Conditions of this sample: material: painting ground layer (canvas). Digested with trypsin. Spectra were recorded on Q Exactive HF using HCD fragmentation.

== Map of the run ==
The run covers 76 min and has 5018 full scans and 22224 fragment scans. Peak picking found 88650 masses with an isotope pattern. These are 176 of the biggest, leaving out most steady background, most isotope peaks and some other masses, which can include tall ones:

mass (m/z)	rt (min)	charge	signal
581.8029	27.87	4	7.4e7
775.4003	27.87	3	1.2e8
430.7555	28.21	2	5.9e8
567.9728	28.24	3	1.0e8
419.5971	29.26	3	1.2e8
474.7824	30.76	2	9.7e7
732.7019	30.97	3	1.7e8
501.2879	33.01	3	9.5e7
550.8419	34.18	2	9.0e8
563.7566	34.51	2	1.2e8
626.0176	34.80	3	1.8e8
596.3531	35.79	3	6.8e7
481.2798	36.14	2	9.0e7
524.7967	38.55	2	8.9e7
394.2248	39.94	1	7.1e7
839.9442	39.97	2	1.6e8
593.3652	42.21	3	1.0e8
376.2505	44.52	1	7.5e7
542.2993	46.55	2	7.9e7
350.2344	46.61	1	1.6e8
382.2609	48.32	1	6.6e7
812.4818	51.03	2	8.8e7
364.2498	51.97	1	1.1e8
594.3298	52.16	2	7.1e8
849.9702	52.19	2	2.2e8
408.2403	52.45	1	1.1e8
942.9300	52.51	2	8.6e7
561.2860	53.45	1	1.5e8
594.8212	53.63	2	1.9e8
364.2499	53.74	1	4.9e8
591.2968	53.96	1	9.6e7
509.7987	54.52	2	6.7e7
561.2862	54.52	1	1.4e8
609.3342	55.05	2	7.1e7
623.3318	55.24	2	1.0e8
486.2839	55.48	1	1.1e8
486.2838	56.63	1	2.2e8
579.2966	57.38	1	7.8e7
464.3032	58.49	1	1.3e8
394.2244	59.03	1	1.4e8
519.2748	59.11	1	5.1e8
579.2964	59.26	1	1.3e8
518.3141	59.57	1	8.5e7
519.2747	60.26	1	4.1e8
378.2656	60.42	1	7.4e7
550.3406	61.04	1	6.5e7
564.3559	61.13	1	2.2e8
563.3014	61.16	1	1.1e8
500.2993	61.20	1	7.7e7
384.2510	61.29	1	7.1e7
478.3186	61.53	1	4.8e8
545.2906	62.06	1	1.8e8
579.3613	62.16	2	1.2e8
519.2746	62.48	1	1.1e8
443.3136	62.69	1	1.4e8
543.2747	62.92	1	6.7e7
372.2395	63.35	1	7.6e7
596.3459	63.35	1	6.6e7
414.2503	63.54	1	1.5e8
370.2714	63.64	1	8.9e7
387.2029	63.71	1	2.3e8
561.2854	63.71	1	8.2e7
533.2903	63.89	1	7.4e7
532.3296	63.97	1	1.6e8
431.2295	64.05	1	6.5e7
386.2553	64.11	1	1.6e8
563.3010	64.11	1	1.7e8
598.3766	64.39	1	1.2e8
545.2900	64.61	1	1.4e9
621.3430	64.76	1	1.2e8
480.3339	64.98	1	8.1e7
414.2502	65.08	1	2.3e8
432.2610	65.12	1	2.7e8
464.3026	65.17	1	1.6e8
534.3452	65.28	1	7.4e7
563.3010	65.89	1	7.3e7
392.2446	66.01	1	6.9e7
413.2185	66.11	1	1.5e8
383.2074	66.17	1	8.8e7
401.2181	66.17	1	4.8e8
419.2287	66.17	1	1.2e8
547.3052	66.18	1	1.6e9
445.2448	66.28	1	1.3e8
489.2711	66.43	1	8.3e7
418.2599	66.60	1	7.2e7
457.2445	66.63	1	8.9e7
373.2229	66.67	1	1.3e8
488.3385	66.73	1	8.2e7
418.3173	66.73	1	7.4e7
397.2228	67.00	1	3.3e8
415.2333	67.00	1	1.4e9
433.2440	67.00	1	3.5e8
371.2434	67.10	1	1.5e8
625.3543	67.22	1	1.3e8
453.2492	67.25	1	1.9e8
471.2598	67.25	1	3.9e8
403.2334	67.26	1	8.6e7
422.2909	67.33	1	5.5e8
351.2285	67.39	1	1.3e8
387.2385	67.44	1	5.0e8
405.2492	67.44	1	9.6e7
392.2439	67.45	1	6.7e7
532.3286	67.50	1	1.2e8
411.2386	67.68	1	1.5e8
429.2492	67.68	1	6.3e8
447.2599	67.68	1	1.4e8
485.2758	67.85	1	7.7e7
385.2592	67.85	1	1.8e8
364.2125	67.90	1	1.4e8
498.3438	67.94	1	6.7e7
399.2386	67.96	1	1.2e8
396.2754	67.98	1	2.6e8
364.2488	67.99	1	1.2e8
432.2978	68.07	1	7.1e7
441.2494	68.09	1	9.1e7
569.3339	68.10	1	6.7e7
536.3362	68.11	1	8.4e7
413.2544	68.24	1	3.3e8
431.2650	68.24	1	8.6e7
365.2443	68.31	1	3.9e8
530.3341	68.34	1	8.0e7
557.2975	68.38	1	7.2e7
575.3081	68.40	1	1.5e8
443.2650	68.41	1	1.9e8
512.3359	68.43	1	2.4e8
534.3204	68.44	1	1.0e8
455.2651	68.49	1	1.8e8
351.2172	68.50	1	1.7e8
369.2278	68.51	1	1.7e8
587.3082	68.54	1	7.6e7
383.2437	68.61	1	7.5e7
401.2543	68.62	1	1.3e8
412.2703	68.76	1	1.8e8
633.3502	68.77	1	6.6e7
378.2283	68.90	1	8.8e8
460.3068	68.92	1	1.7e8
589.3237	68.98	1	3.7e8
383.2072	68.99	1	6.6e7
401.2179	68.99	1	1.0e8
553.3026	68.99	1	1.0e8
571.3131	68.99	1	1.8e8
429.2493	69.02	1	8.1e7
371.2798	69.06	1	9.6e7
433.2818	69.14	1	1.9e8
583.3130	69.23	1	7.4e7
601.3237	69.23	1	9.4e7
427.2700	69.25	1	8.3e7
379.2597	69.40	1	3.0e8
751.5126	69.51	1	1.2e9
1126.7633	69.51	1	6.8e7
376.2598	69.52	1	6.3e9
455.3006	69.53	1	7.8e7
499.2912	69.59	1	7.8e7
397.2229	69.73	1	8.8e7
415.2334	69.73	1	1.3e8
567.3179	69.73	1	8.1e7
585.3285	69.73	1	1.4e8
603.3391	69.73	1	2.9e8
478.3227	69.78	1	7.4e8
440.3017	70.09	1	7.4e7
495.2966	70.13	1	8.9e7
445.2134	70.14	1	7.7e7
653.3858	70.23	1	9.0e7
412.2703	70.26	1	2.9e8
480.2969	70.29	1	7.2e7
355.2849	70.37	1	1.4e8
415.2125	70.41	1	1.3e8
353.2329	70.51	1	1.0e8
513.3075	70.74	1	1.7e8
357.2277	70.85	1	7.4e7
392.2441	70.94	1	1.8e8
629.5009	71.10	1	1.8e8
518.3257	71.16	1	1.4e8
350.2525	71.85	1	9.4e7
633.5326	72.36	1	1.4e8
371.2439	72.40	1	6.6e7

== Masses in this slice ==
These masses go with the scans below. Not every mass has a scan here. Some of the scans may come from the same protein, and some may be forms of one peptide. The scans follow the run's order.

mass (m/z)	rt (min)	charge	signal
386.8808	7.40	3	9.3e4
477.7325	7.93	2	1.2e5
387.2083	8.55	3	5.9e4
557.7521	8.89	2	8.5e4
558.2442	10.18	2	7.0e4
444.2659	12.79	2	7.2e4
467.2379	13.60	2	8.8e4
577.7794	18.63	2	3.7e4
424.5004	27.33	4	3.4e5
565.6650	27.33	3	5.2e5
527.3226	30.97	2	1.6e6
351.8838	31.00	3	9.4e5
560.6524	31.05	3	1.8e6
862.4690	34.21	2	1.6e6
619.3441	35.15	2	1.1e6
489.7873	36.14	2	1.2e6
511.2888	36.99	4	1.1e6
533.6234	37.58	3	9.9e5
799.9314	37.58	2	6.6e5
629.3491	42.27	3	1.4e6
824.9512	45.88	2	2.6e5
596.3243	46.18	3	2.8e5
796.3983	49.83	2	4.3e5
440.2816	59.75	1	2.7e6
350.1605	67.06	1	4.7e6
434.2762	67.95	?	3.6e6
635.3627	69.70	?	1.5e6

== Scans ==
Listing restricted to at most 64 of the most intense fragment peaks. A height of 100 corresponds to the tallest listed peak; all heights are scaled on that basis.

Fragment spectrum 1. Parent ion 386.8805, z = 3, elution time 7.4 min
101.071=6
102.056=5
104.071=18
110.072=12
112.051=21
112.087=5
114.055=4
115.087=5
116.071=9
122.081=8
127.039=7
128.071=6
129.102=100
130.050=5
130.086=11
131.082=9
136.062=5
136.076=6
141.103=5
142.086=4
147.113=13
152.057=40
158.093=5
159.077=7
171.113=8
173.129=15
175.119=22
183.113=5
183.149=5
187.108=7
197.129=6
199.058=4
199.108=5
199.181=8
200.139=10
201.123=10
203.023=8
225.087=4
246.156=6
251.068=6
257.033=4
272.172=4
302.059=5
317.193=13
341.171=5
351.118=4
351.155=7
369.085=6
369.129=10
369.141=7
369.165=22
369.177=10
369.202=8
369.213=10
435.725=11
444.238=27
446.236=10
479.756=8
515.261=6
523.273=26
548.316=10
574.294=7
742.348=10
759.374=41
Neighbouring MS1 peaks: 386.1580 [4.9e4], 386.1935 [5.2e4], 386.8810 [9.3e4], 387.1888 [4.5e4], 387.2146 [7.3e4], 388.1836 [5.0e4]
Fragment matches: {"175.119": "y_1 +R", "246.156": "y_2 +A", "317.193": "y_3 +A", "446.236": "y_4 +E", "574.294": "y_5 +Q", "759.374": "y_7 +GQ", "444.238": "y_8++ +K", "479.756": "y_9++ +A", "523.273": "y_10++ +S", "201.123": "b_2 +LS", "158.093": "y_1-NH3", "742.348": "y_7-NH3", "435.725": "y_8-NH3++", "183.113": "b_2-H2O", "173.129": "a_2", "101.071": "Q immonium", "102.056": "E immonium", "112.087": "R-NH3 immonium"}
Possible sequences:
#1 LSAKGQQEAAR 99%

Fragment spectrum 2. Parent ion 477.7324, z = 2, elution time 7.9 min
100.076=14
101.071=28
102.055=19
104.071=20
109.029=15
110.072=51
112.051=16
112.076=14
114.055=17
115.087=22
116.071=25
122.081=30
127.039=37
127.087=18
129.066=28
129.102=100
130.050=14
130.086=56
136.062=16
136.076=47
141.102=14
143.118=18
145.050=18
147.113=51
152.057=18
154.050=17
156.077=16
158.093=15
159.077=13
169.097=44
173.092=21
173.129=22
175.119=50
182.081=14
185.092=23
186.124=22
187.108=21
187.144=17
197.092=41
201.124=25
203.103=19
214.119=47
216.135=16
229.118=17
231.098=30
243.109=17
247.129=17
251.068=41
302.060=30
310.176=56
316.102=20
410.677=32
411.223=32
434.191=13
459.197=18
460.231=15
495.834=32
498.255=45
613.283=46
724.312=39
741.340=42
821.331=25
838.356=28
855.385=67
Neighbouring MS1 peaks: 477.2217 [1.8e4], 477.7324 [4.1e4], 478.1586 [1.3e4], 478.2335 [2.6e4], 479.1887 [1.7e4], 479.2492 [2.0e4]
Fragment matches: {"147.113": "y_1 +K", "310.176": "y_2 +Y", "411.223": "y_3 +T", "498.255": "y_4 +S", "613.283": "y_5 +D", "741.340": "y_6 +Q", "855.385": "y_7 +N", "214.119": "b_2 +VN", "129.102": "y_1-H2O", "130.086": "y_1-NH3", "724.312": "y_6-NH3", "838.356": "y_7-NH3", "197.092": "b_2-NH3", "186.124": "a_2", "101.071": "Q immonium", "136.076": "Y immonium"}
Possible sequences:
#1 VNQDSTYK 99%

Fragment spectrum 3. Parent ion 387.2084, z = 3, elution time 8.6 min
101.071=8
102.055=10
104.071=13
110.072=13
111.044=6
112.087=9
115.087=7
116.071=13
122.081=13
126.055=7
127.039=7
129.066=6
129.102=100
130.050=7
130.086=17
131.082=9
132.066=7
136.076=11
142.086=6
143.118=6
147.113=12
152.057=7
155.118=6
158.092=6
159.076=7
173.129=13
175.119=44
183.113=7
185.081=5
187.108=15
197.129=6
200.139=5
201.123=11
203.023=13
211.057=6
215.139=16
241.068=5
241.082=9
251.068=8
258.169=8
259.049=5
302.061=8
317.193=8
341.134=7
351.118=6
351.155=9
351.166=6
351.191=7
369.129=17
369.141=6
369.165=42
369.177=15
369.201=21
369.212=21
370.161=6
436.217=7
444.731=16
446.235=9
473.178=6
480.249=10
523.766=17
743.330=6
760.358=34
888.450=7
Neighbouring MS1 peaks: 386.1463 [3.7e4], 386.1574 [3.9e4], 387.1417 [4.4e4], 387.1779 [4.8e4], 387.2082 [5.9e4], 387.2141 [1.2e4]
Compared with scan 1, this peptide measures about 0.98 Da heavier. The peaks in common include scan 1's b_2, y_1, y_3 and y_4. Moved by the same mass, divided by the ion's charge: scan 1's y_7 to 760.358, y_8++ to 444.731, y_9++ to 480.249, y_10++ to 523.766.
Fragment matches: {"175.119": "y_1 +R", "317.193": "y_3 +AA", "446.235": "y_4 +E", "760.358": "y_7 +GQQ(deam)", "888.450": "y_8 +K", "444.731": "y_8++", "480.249": "y_9++ +A", "523.766": "y_10++ +S", "201.123": "b_2 +LS", "158.092": "y_1-NH3", "743.330": "y_7-NH3", "436.217": "y_8-NH3++", "183.113": "b_2-H2O", "173.129": "a_2", "101.071": "Q immonium", "102.055": "E immonium", "112.087": "R-NH3 immonium"}
Possible sequences:
#1 LSAKGQQ(deam)EAAR 50%
#2 LSAKGQ(deam)QEAAR 45%

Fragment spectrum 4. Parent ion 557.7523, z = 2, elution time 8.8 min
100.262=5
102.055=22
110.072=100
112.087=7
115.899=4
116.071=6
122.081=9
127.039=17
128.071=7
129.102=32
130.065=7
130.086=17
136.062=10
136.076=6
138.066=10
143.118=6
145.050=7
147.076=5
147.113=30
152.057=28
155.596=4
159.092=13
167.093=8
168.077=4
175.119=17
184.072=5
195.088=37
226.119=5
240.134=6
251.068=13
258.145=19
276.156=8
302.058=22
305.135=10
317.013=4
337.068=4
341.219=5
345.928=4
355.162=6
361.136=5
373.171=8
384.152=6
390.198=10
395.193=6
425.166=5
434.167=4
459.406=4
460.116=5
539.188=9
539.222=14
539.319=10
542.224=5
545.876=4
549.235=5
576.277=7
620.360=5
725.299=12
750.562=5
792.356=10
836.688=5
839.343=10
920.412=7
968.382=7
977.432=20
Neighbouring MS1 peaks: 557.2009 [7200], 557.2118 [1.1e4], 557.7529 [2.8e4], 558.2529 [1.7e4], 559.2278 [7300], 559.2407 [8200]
Fragment matches: {"147.113": "y_1 +K", "276.156": "y_2 +E", "390.198": "y_3 +N", "576.277": "y_4 +W", "792.356": "y_6 +SE", "920.412": "y_7 +Q", "977.432": "y_8 +G", "195.088": "b_2 +HG", "539.222": "b_5 +QSE", "725.299": "b_6 +W", "839.343": "b_7 +N", "968.382": "b_8 +E", "129.102": "y_1-H2O", "130.086": "y_1-NH3", "258.145": "y_2-H2O", "373.171": "y_3-NH3", "305.135": "b_3-H2O", "167.093": "a_2", "549.235": "precursor-NH3++", "102.055": "E immonium", "110.072": "H immonium", "159.092": "W immonium"}
Possible sequences:
#1 HGQSEWNEK 99%

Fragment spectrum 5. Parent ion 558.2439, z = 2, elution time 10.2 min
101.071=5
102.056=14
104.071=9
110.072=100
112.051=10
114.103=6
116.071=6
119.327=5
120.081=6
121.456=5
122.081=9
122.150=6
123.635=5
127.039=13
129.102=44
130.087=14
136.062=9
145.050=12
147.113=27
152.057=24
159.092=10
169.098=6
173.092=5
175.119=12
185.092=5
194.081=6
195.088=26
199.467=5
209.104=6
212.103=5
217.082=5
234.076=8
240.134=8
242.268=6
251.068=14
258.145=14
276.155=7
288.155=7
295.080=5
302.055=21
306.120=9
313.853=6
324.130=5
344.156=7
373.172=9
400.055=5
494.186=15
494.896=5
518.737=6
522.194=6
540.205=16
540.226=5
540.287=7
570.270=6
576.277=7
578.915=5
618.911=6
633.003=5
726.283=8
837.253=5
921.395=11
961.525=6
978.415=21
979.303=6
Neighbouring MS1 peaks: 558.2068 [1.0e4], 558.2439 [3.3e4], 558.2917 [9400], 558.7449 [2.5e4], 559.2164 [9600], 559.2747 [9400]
Against scan 4, this peptide measures about 0.98 Da heavier. The peaks in common include that scan's b_2, y_1, y_2 and y_4. Moved by the same mass: scan 4's b_5 to 540.205, b_6 to 726.283, y_7 to 921.395, y_8 to 978.415.
Fragment matches: {"147.113": "y_1 +K", "276.155": "y_2 +E", "576.277": "y_4 +WN", "921.395": "y_7 +Q(deam)SE", "978.415": "y_8 +G", "195.088": "b_2 +HG", "324.130": "b_3 +Q(deam)", "540.205": "b_5 +SE", "726.283": "b_6 +W", "129.102": "y_1-H2O", "130.087": "y_1-NH3", "258.145": "y_2-H2O", "373.172": "y_3-NH3", "344.156": "y_5-H2O++", "306.120": "b_3-H2O", "522.194": "b_5-H2O", "217.082": "internal Q(deam)S", "102.056": "E immonium", "110.072": "H immonium", "159.092": "W immonium"}
Possible sequences:
#1 HGQ(deam)SEWNEK 99%

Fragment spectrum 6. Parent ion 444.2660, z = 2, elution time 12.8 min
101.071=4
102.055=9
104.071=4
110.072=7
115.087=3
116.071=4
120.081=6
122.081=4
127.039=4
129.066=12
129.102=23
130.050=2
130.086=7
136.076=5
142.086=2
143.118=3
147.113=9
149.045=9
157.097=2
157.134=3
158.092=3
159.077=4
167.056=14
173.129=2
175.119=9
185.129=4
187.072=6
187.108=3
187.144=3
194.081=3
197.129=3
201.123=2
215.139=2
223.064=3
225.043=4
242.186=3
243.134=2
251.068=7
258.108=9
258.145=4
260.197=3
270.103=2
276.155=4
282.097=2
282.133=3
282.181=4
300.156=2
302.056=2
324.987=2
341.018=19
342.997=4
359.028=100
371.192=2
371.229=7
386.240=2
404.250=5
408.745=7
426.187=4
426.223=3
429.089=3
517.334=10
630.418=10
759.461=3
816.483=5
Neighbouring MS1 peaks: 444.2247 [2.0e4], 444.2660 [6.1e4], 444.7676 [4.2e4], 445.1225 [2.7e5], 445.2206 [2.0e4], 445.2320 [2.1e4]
Fragment matches: {"147.113": "y_1 +K", "276.155": "y_2 +E", "404.250": "y_3 +K", "517.334": "y_4 +L", "630.418": "y_5 +L", "759.461": "y_6 +E", "816.483": "y_7 +G", "408.745": "y_7++", "129.066": "b_2 +AG", "258.108": "b_3 +E", "371.192": "b_4 +L", "129.102": "y_1-H2O", "130.086": "y_1-NH3", "258.145": "y_2-H2O", "386.240": "y_3-H2O", "371.229": "y_6-H2O++", "101.071": "a_2", "300.156": "internal GEL", "102.055": "E immonium"}
Possible sequences:
#1 AGELLKEK 99%

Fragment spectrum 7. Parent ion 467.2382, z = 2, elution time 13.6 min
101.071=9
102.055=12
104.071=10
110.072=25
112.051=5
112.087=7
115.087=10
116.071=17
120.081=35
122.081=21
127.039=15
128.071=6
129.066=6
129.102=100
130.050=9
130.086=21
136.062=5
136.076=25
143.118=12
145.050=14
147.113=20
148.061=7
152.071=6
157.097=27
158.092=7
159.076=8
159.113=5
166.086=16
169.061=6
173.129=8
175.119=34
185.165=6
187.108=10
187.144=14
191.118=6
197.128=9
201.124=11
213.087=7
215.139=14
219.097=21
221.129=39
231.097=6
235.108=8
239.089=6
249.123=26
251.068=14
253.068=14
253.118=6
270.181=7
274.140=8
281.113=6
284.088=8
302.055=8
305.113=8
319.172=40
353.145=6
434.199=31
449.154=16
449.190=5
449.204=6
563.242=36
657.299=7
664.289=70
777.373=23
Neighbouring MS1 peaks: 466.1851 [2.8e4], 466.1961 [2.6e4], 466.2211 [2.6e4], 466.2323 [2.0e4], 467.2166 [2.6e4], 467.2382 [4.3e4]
Fragment matches: {"175.119": "y_1 +R", "319.172": "y_3 +GS", "434.199": "y_4 +D", "563.242": "y_5 +E", "664.289": "y_6 +T", "777.373": "y_7 +I", "157.097": "b_2 +GV", "270.181": "b_3 +I", "158.092": "y_1-NH3", "129.102": "a_2", "102.055": "E immonium", "112.087": "R-NH3 immonium"}
Possible sequences:
#1 GVITEDGSR 99%

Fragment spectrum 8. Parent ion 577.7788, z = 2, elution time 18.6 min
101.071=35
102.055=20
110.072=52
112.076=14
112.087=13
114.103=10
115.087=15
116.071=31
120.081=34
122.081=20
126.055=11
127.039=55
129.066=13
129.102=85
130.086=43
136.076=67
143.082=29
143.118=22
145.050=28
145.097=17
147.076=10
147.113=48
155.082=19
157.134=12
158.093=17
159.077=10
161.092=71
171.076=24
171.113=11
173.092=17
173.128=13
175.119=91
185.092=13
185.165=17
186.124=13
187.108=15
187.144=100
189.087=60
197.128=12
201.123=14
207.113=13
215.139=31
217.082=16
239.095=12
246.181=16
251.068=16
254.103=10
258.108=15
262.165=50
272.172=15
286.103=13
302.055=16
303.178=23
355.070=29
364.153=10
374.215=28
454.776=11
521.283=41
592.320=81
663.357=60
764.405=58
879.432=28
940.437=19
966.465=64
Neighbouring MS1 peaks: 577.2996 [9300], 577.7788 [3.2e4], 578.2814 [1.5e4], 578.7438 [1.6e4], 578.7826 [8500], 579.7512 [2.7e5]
Fragment matches: {"175.119": "y_1 +R", "303.178": "y_3 +GA", "374.215": "y_4 +A", "521.283": "y_5 +F", "592.320": "y_6 +A", "663.357": "y_7 +A", "764.405": "y_8 +T", "879.432": "y_9 +D", "966.465": "y_10 +S", "189.087": "b_2 +TS", "158.093": "y_1-NH3", "171.076": "b_2-H2O", "258.108": "b_3-H2O", "161.092": "a_2", "112.087": "R-NH3 immonium", "120.081": "F immonium"}
Possible sequences:
#1 TSSDTAAFAGAR 99%

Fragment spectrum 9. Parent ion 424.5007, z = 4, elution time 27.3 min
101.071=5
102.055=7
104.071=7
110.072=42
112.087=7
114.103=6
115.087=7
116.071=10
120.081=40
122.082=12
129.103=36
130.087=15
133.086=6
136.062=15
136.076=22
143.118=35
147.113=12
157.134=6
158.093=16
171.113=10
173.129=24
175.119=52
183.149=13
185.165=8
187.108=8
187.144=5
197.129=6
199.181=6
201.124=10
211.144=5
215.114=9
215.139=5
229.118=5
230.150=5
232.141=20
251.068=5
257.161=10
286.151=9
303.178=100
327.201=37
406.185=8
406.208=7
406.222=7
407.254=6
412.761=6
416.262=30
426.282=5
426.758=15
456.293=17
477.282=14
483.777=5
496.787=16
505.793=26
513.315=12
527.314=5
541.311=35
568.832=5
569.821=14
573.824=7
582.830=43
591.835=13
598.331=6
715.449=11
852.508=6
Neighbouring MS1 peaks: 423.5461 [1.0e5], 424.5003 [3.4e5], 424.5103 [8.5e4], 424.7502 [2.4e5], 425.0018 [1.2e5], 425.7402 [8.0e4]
Fragment matches: {"175.119": "y_1 +R", "232.141": "y_2 +G", "303.178": "y_3 +A", "416.262": "y_4 +I", "513.315": "y_5 +P", "257.161": "y_5++", "171.113": "b_2 +AV", "715.449": "b_7", "852.508": "b_8 +H", "426.758": "b_8++", "477.282": "b_9++ +T", "505.793": "b_10++ +G", "541.311": "b_11++ +A", "591.835": "b_12++ +T", "158.093": "y_1-NH3", "215.114": "y_2-NH3", "286.151": "y_3-NH3", "496.787": "b_10-H2O++", "582.830": "b_12-H2O++", "143.118": "a_2", "183.149": "internal PI-CO", "211.144": "internal PI", "110.072": "H immonium", "112.087": "R-NH3 immonium", "120.081": "F immonium"}
Possible sequences:
#1 AVLK(me)FAAHTGATPIAGR 80%
#2 something else 20%

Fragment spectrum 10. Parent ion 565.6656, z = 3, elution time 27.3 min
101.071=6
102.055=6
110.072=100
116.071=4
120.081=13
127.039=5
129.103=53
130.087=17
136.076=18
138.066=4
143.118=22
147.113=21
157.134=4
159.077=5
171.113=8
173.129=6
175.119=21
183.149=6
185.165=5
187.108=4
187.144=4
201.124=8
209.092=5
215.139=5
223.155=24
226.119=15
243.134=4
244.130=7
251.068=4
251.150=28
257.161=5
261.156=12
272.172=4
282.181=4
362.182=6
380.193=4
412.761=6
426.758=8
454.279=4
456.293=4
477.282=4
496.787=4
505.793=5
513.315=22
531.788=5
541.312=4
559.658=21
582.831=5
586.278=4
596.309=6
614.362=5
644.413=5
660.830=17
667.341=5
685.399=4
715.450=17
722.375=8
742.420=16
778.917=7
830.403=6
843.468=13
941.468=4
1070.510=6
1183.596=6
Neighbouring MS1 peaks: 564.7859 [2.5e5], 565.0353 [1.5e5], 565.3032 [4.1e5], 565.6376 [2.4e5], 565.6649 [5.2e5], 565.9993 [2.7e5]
Fragment matches: {"175.119": "y_1 +R", "513.315": "y_5", "257.161": "y_5++", "614.362": "y_6 +T", "685.399": "y_7 +A", "742.420": "y_8 +G", "843.468": "y_9 +T", "171.113": "b_2 +AV", "644.413": "b_6", "715.450": "b_7 +A", "426.758": "b_8++ +H", "477.282": "b_9++ +T", "505.793": "b_10++ +G", "541.312": "b_11++ +A", "496.787": "b_10-H2O++", "582.831": "b_12-H2O++", "143.118": "a_2", "559.658": "precursor-H2O+++", "159.077": "internal TG", "282.181": "internal PIA", "110.072": "H immonium", "120.081": "F immonium"}
Possible sequences:
#1 AVLK(me)FAAHTGATPIAGR 85%
#2 something else 15%

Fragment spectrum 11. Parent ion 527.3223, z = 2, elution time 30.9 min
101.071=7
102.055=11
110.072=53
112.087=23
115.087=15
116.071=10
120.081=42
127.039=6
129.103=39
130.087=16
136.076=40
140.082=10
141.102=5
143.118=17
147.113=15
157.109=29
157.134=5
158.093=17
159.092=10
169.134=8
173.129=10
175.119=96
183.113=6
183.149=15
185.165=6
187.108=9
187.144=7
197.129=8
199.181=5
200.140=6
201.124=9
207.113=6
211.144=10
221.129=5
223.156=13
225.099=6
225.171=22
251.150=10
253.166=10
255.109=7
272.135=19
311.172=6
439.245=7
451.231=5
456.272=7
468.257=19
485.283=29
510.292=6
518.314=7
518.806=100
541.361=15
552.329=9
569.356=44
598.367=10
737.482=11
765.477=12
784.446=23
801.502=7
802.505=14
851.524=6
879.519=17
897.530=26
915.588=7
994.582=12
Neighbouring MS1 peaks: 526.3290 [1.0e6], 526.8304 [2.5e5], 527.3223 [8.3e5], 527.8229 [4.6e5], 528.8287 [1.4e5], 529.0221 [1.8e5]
Fragment matches: {"175.119": "y_1 +R", "485.283": "y_4 +PVN", "598.367": "y_5 +I", "784.446": "y_6 +W", "897.530": "y_7 +L", "456.272": "b_3 +RLW", "569.356": "b_4 +I", "765.477": "b_6 +PV", "879.519": "b_7 +N", "157.109": "y_1-H2O", "158.093": "y_1-NH3", "272.135": "y_2-NH3", "468.257": "y_4-NH3", "253.166": "b_2-NH3", "439.245": "b_3-NH3", "552.329": "b_4-NH3", "541.361": "a_4", "737.482": "a_6", "851.524": "a_7", "518.314": "precursor-H2O++", "518.806": "precursor-NH3++", "169.134": "internal PV-CO", "183.149": "internal IP-CO", "197.129": "internal PV", "211.144": "internal IP", "311.172": "internal PVN", "112.087": "R-NH3 immonium", "159.092": "W immonium"}
Possible sequences:
#1 RLWIPVNR 99%

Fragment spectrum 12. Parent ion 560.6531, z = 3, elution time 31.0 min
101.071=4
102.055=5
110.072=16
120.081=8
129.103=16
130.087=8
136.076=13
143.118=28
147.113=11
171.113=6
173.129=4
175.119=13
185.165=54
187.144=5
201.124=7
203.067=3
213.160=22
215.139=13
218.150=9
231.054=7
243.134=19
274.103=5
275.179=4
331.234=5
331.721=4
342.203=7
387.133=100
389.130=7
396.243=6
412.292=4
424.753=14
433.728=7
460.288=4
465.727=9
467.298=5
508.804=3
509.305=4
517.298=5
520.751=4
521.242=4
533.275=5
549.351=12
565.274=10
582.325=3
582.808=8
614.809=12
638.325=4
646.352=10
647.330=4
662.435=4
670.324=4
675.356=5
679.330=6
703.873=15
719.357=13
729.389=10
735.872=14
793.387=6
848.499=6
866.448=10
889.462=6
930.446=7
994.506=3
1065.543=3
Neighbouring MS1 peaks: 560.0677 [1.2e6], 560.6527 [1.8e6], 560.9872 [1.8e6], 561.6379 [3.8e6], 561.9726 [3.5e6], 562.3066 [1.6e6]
Fragment matches: {"147.113": "y_1 +K", "218.150": "y_2 +A", "331.234": "y_3 +I", "517.298": "y_5 +AD", "719.357": "y_7 +SD", "889.462": "y_9 +GI", "171.113": "b_2 +GL", "412.292": "b_4 +VK(me)", "549.351": "b_5 +H", "275.179": "b_5++", "662.435": "b_6 +L", "331.721": "b_6++", "396.243": "b_7++ +E", "848.499": "b_8 +G", "424.753": "b_8++", "582.325": "b_11++ +ISD", "675.356": "b_13++ +AD", "129.103": "y_1-H2O", "130.087": "y_1-NH3", "201.124": "y_2-NH3", "143.118": "a_2", "274.103": "internal SDA", "389.130": "internal SDAD", "102.055": "E immonium", "110.072": "H immonium"}
Possible sequences:
#1 GLVK(me)HLEGISDADIAK 85%
#2 something else 15%

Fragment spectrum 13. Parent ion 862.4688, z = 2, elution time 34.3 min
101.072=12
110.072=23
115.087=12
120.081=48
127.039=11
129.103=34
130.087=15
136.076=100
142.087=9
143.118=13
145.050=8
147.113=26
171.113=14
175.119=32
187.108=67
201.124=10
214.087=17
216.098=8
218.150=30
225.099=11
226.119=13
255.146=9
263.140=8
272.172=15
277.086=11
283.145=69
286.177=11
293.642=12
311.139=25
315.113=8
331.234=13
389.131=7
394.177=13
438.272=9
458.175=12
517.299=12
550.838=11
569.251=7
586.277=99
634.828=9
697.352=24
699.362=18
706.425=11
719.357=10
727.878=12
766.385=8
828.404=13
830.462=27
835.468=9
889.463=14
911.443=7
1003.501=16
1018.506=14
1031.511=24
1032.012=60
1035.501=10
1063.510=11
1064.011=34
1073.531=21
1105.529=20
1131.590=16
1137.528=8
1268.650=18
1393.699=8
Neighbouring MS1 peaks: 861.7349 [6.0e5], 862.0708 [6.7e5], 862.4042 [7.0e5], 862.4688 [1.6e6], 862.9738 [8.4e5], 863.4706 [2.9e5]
Relative to scan 12, the neutral mass is about 43.99 Da heavier. The peaks in common include scan 12's b_2, y_1, y_2, y_3, y_5, y_7 and y_9. Moved by the same mass, divided by the ion's charge: that scan's b_6 to 706.425, b_13++ to 697.352.
Fragment matches: {"147.113": "y_1 +K", "218.150": "y_2 +A", "331.234": "y_3 +I", "517.299": "y_5 +AD", "719.357": "y_7 +SD", "889.463": "y_9 +GI", "1018.506": "y_10 +E", "1131.590": "y_11 +L", "1268.650": "y_12 +H", "634.828": "y_12++", "727.878": "y_13++ +K(cm)", "171.113": "b_2 +GL", "706.425": "b_6", "835.468": "b_7 +E", "1393.699": "b_13", "697.352": "b_13++", "129.103": "y_1-H2O", "130.087": "y_1-NH3", "201.124": "y_2-NH3", "438.272": "b_4-H2O", "143.118": "a_2", "389.131": "internal SDAD", "110.072": "H immonium"}
Possible sequences:
#1 GLVK(cm)HLEGISDADIAK 75%
#2 something else 25%

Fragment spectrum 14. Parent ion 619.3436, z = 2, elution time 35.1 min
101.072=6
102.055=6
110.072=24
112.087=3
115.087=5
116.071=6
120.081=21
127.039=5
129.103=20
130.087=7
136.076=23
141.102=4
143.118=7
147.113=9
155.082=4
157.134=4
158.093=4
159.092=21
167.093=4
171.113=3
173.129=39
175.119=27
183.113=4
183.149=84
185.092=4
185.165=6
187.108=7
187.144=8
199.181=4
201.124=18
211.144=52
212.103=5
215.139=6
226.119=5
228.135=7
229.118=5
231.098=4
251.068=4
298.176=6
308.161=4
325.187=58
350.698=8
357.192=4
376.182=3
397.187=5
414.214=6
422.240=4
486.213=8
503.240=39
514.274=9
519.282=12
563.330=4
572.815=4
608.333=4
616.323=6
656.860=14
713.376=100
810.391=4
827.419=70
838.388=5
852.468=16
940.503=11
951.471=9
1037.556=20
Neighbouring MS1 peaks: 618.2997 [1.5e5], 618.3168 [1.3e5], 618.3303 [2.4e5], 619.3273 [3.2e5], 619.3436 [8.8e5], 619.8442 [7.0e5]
Fragment matches: {"175.119": "y_1 +R", "503.240": "y_4 +PAC(cam)", "616.323": "y_5 +L", "713.376": "y_6 +P", "357.192": "y_6++", "827.419": "y_7 +N", "414.214": "y_7++", "940.503": "y_8 +I", "1037.556": "y_9 +P", "519.282": "y_9++", "201.124": "b_2 +SI", "298.176": "b_3 +P", "158.093": "y_1-NH3", "486.213": "y_4-NH3", "810.391": "y_7-NH3", "183.113": "b_2-H2O", "173.129": "a_2", "183.149": "internal IP-CO", "211.144": "internal IP", "212.103": "internal NP", "228.135": "internal IN", "325.187": "internal PIN", "422.240": "internal PINP", "112.087": "R-NH3 immonium"}
Possible sequences:
#1 SIPINPLPAC(cam)R 98%

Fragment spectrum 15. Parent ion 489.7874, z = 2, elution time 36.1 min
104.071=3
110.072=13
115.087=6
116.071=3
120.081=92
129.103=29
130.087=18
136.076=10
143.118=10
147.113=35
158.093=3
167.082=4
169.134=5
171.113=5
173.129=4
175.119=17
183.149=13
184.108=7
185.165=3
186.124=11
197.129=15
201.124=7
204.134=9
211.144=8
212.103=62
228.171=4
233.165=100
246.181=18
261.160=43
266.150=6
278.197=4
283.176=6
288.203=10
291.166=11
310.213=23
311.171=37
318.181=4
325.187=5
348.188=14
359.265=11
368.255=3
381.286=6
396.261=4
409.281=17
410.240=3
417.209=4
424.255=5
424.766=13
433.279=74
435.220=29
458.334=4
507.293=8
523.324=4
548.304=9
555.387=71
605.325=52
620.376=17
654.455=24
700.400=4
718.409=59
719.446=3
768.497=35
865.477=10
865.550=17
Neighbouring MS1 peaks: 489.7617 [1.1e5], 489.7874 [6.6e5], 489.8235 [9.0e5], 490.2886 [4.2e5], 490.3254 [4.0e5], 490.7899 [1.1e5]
Fragment matches: {"147.113": "y_1 +K", "204.134": "y_2 +G", "291.166": "y_3 +S", "348.188": "y_4 +G", "435.220": "y_5 +S", "548.304": "y_6 +L", "605.325": "y_7 +G", "718.409": "y_8 +L", "865.477": "y_9 +F", "261.160": "b_2 +LF", "129.103": "y_1-H2O", "130.087": "y_1-NH3", "186.124": "y_2-H2O", "417.209": "y_5-H2O", "700.400": "y_8-H2O", "233.165": "a_2", "143.118": "internal LG-CO", "171.113": "internal LG", "173.129": "internal LS-CO", "201.124": "internal LS", "318.181": "internal FLG", "120.081": "F immonium"}
Possible sequences:
#1 LFLGLSGSGK 99%

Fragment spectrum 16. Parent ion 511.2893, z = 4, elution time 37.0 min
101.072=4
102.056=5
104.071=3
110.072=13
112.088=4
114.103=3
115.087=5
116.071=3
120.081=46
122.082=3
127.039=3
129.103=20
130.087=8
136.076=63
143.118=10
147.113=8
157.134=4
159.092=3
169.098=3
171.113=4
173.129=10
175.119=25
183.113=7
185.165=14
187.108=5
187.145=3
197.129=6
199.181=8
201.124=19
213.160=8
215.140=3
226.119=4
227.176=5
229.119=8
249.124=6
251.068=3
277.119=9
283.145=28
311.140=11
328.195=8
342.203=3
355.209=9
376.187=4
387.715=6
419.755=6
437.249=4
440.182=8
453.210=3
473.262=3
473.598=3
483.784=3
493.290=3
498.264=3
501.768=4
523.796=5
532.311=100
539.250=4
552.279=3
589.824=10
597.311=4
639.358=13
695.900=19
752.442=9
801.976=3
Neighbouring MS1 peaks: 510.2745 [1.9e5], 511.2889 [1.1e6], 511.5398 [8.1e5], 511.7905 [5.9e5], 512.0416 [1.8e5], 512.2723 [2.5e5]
Fragment matches: {"175.119": "y_1 +R", "419.755": "y_6++", "483.784": "y_7++ +Q", "532.311": "y_8++ +P", "355.209": "y_8+++", "589.824": "y_9++ +D", "639.358": "y_10++ +V", "695.900": "y_11++ +L", "752.442": "y_12++ +I", "801.976": "y_13++ +V", "311.140": "b_2 +YF", "440.182": "b_3 +E", "539.250": "b_4 +V", "523.796": "y_8-NH3++", "283.145": "a_2", "185.165": "internal VI-CO", "199.181": "internal IL-CO", "201.124": "internal EV-CO", "213.160": "internal VI", "226.119": "internal PQ", "227.176": "internal IL", "229.119": "internal EV", "249.124": "internal FE-CO", "277.119": "internal FE", "342.203": "internal EVI", "376.187": "internal FEV", "101.072": "Q immonium", "102.056": "E immonium", "110.072": "H immonium", "112.088": "R-NH3 immonium", "120.081": "F immonium", "136.076": "Y immonium"}
Possible sequences:
#1 YFEVILVDPQHK(cm)AIRR 70%
#2 something else 30%

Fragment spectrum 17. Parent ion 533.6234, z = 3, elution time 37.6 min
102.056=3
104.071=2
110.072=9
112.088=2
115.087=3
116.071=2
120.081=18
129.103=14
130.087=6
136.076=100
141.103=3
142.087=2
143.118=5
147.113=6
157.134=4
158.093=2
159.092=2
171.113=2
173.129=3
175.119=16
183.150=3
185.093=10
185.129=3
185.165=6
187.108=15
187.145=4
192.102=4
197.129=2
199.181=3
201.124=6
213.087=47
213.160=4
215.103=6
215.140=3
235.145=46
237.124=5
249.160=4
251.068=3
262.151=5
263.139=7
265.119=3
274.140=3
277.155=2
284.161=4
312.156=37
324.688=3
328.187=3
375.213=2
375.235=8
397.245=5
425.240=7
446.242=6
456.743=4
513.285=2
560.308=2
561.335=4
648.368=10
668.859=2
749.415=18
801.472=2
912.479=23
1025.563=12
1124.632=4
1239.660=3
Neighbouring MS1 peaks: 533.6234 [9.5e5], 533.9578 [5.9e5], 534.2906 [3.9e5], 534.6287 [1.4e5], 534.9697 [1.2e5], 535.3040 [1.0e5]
Fragment matches: {"175.119": "y_1 +R", "262.151": "y_2 +S", "375.235": "y_3 +L", "561.335": "y_4 +K(cm)", "648.368": "y_5 +S", "324.688": "y_5++", "749.415": "y_6 +T", "375.213": "y_6++", "912.479": "y_7 +Y", "456.743": "y_7++", "1025.563": "y_8 +L", "513.285": "y_8++", "1124.632": "y_9 +V", "1239.660": "y_10 +D", "668.859": "y_11++ +P", "446.242": "y_11+++", "263.139": "b_2 +VY", "158.093": "y_1-NH3", "235.145": "a_2", "173.129": "internal LS-CO", "185.093": "internal PD-CO", "185.165": "internal VL-CO", "187.108": "internal DV-CO", "201.124": "internal LS", "213.087": "internal PD", "213.160": "internal VL", "215.103": "internal DV", "237.124": "internal YT-CO", "249.160": "internal LY-CO", "265.119": "internal YT", "274.140": "internal SK(cm)", "277.155": "internal LY", "312.156": "internal PDV", "328.187": "internal DVL", "425.240": "internal PDVL", "112.088": "R-NH3 immonium", "136.076": "Y immonium"}
Possible sequences:
#1 VYPDVLYTSK(cm)LSR 75%
#2 something else 25%

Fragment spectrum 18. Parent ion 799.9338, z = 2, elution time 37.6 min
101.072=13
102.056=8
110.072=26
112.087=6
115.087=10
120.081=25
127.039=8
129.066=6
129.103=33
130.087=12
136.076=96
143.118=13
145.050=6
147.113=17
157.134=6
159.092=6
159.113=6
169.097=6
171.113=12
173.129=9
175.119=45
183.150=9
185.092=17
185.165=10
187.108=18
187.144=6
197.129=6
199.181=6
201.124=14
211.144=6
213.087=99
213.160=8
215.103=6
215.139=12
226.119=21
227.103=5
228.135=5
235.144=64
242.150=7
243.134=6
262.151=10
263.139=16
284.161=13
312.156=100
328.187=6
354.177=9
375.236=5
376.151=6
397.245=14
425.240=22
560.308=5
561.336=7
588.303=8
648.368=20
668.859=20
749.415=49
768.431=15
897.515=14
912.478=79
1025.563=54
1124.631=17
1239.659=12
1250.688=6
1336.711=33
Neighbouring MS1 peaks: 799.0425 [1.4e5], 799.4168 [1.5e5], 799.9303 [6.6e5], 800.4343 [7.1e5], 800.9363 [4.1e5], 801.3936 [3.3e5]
Fragment matches: {"175.119": "y_1 +R", "262.151": "y_2 +S", "375.236": "y_3 +L", "561.336": "y_4 +K(cm)", "648.368": "y_5 +S", "749.415": "y_6 +T", "912.478": "y_7 +Y", "1025.563": "y_8 +L", "1124.631": "y_9 +V", "1239.659": "y_10 +D", "1336.711": "y_11 +P", "668.859": "y_11++", "263.139": "b_2 +VY", "235.144": "a_2", "173.129": "internal LS-CO", "185.092": "internal PD-CO", "185.165": "internal VL-CO", "187.108": "internal DV-CO", "201.124": "internal LS", "213.087": "internal PD", "213.160": "internal VL", "215.103": "internal DV", "312.156": "internal PDV", "328.187": "internal DVL", "376.151": "internal YPD", "425.240": "internal PDVL", "588.303": "internal PDVLY", "112.087": "R-NH3 immonium", "136.076": "Y immonium"}
Possible sequences:
#1 VYPDVLYTSK(cm)LSR 75%
#2 something else 25%

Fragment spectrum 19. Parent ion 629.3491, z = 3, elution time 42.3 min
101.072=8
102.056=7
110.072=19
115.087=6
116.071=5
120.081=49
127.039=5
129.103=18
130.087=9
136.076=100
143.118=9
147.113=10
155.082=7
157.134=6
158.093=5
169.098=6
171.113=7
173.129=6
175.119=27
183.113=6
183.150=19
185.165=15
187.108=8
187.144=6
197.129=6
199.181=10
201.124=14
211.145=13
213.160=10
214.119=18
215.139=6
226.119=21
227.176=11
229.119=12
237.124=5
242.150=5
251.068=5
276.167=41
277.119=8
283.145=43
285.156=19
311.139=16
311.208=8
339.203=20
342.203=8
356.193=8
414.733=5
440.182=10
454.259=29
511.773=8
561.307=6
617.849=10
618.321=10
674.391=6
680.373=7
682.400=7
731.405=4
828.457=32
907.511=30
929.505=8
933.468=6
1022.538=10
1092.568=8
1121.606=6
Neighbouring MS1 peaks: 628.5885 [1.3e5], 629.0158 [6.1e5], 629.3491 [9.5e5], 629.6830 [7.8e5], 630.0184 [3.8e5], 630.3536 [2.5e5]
Fragment matches: {"175.119": "y_1 +R", "682.400": "y_5", "907.511": "y_7 +PQ", "454.259": "y_7++", "1022.538": "y_8 +D", "511.773": "y_8++", "1121.606": "y_9 +V", "561.307": "y_9++", "617.849": "y_10++ +L", "674.391": "y_11++ +I", "311.139": "b_2 +YF", "440.182": "b_3 +E", "158.093": "y_1-NH3", "283.145": "a_2", "185.165": "internal VI-CO", "199.181": "internal IL-CO", "201.124": "internal EV-CO", "213.160": "internal VI", "226.119": "internal PQ", "227.176": "internal IL", "229.119": "internal EV", "277.119": "internal FE", "342.203": "internal EVI", "101.072": "Q immonium", "102.056": "E immonium", "110.072": "H immonium", "120.081": "F immonium", "136.076": "Y immonium"}
Possible sequences:
#1 YFEVILVDPQHK(cm)AIR 70%
#2 something else 30%

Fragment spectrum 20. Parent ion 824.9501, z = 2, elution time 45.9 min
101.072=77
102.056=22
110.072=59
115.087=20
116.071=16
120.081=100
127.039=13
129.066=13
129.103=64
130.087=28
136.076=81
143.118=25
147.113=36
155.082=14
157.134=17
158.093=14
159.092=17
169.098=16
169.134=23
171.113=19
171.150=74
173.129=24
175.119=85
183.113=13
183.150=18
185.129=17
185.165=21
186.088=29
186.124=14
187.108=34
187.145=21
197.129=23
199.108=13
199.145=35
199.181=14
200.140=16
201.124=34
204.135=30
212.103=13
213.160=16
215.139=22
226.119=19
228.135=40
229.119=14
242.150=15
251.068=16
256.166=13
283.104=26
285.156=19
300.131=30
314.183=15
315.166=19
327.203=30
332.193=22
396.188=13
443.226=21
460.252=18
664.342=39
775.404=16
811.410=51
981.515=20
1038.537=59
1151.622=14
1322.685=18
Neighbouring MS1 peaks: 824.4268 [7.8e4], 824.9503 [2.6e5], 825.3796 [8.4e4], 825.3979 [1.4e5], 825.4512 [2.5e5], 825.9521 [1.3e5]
Fragment matches: {"147.113": "y_1 +K", "204.135": "y_2 +G", "332.193": "y_3 +Q", "460.252": "y_4 +Q", "664.342": "y_6 +GF", "811.410": "y_7 +F", "981.515": "y_9 +GI", "1038.537": "y_10 +G", "1151.622": "y_11 +L", "1322.685": "y_13 +GN", "775.404": "y_15++ +VQ", "199.145": "b_2 +VV", "327.203": "b_3 +Q", "129.103": "y_1-H2O", "130.087": "y_1-NH3", "186.124": "y_2-H2O", "187.108": "y_2-NH3", "314.183": "y_3-H2O", "315.166": "y_3-NH3", "443.226": "y_4-NH3", "171.150": "a_2", "228.135": "internal LGG", "285.156": "internal VQG", "300.131": "internal QGN", "101.072": "Q immonium", "120.081": "F immonium"}
Possible sequences:
#1 VVQGNLGGIFGFQQGK 99%

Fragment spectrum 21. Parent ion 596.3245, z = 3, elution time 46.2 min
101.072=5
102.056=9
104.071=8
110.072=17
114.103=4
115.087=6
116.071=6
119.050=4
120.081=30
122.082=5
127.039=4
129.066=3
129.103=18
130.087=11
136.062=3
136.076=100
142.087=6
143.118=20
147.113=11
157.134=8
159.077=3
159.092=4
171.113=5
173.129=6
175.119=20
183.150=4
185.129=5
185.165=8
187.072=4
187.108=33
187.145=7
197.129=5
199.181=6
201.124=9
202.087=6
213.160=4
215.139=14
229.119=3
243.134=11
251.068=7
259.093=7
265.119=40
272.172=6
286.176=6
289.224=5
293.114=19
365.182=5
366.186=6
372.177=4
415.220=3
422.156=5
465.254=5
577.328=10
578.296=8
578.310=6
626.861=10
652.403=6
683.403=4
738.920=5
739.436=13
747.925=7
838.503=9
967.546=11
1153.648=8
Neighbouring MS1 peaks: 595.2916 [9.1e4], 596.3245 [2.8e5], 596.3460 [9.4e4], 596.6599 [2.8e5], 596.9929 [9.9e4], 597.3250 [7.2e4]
Fragment matches: {"147.113": "y_1 +K", "652.403": "y_5", "739.436": "y_6 +S", "838.503": "y_7 +V", "967.546": "y_8 +E", "1153.648": "y_9 +K(cm)", "577.328": "y_9++", "626.861": "y_10++ +V", "683.403": "y_11++ +I", "747.925": "y_12++ +E", "293.114": "b_2 +YE", "422.156": "b_3 +E", "129.103": "y_1-H2O", "130.087": "y_1-NH3", "738.920": "y_12-H2O++", "265.119": "a_2", "185.165": "internal IV-CO", "187.108": "internal VS", "201.124": "internal EV-CO", "213.160": "internal IV", "215.139": "internal EI-CO", "229.119": "internal EV", "243.134": "internal EI", "259.093": "internal EE", "286.176": "internal VK(cm)", "372.177": "internal EEI", "415.220": "internal VK(cm)E", "102.056": "E immonium", "136.076": "Y immonium"}
Possible sequences:
#1 YEEIVK(cm)EVSTYIKK 75%
#2 something else 25%

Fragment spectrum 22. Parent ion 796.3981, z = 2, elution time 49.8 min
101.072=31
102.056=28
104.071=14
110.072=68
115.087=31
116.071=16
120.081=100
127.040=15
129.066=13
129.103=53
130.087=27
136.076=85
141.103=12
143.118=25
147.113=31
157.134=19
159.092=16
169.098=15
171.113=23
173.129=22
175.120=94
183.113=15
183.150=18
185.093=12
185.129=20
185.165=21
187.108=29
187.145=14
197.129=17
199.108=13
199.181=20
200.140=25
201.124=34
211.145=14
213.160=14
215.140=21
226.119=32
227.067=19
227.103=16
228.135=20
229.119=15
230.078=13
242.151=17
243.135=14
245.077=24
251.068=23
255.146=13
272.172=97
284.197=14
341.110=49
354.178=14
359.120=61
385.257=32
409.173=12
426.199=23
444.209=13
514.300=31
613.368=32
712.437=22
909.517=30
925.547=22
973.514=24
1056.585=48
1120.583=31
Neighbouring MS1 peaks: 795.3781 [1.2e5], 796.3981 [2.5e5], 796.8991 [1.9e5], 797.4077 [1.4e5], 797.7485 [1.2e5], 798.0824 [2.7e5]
Fragment matches: {"175.120": "y_1 +R", "272.172": "y_2 +P", "385.257": "y_3 +I", "514.300": "y_4 +E", "613.368": "y_5 +V", "712.437": "y_6 +V", "973.514": "y_8 +NM(ox)", "1120.583": "y_9 +F", "245.077": "b_2 +EN(deam)", "359.120": "b_3 +N", "255.146": "y_2-NH3", "909.517": "y_8-CH4SO", "1056.585": "y_9-CH4SO", "227.067": "b_2-H2O", "341.110": "b_3-H2O", "102.056": "a_1", "120.081": "F immonium"}
Possible sequences:
#1 EN(deam)NIFNM(ox)VVEIPR 90%
#2 ENN(deam)IFNM(ox)VVEIPR 5%

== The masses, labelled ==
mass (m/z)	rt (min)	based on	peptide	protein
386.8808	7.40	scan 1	LSAKGQQEAAR	GPM1
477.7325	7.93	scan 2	VNQDSTYK	RPL15A (or a close relative)
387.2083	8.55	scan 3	LSAKGQQ(deam)EAAR (site uncertain)	GPM1
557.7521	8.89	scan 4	HGQSEWNEK	GPM1
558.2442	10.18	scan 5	HGQ(deam)SEWNEK	GPM1
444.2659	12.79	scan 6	AGELLKEK	GPM1
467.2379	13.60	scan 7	GVITEDGSR	Bifunctional inhibitor/plant lipid transfer protein/seed storage helical domain-containing protein (A0A8I6XS48)
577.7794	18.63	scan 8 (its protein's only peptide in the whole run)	TSSDTAAFAGAR	SHSP domain-containing protein (A0A9R1K5V0) (rests on one peptide)
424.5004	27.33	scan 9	AVLK(me)FAAHTGATPIAGR (uncertain)	RPS0B (or a close relative), if the peptide is right
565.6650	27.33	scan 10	AVLK(me)FAAHTGATPIAGR	RPS0B (or a close relative)
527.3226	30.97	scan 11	RLWIPVNR	GPM1
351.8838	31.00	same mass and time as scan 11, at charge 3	RLWIPVNR	GPM1
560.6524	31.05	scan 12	GLVK(me)HLEGISDADIAK	GPM1
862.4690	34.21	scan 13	GLVK(cm)HLEGISDADIAK (uncertain)	GPM1, if the peptide is right
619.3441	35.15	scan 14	SIPINPLPAC(cam)R	Bifunctional inhibitor/plant lipid transfer protein/seed storage helical domain-containing protein (A0A8I6XS48)
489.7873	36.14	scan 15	LFLGLSGSGK	HSP104
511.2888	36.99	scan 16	YFEVILVDPQHK(cm)AIRR (uncertain)	RPL15A (or a close relative), if the peptide is right
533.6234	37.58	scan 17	VYPDVLYTSK(cm)LSR (uncertain)	GPM1, if the peptide is right
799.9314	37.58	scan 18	VYPDVLYTSK(cm)LSR (uncertain)	GPM1, if the peptide is right
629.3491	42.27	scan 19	YFEVILVDPQHK(cm)AIR (uncertain)	RPL15A (or a close relative), if the peptide is right
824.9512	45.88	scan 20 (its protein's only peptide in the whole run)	VVQGNLGGIFGFQQGK	Pinb-B2v3 (rests on one peptide)
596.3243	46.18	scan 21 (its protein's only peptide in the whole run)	YEEIVK(cm)EVSTYIKK (uncertain)	EEF1A1, if the peptide is right (rests on one peptide)
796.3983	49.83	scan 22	EN(deam)NIFNM(ox)VVEIPR (site uncertain)	IPP1
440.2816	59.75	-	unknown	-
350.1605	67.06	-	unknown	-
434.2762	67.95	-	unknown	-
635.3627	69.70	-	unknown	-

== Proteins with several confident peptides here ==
- Scans 1, 3, 4, 5, 6, 11 and 12: 5 peptides of Phosphoglycerate mutase 1 (GPM1, P00950, Saccharomyces cerevisiae). These scans cover residues 9-17, 28-46, 74-81 and 188-203 of its 247 residues. Scans 13, 17 and 18 may belong here too.
- Scans 7 and 14: 2 peptides of Bifunctional inhibitor/plant lipid transfer protein/seed storage helical domain-containing protein (LOC123428433, A0A8I6XS48, Hordeum vulgare). These scans cover residues 36-46 and 90-98 of its 146 residues.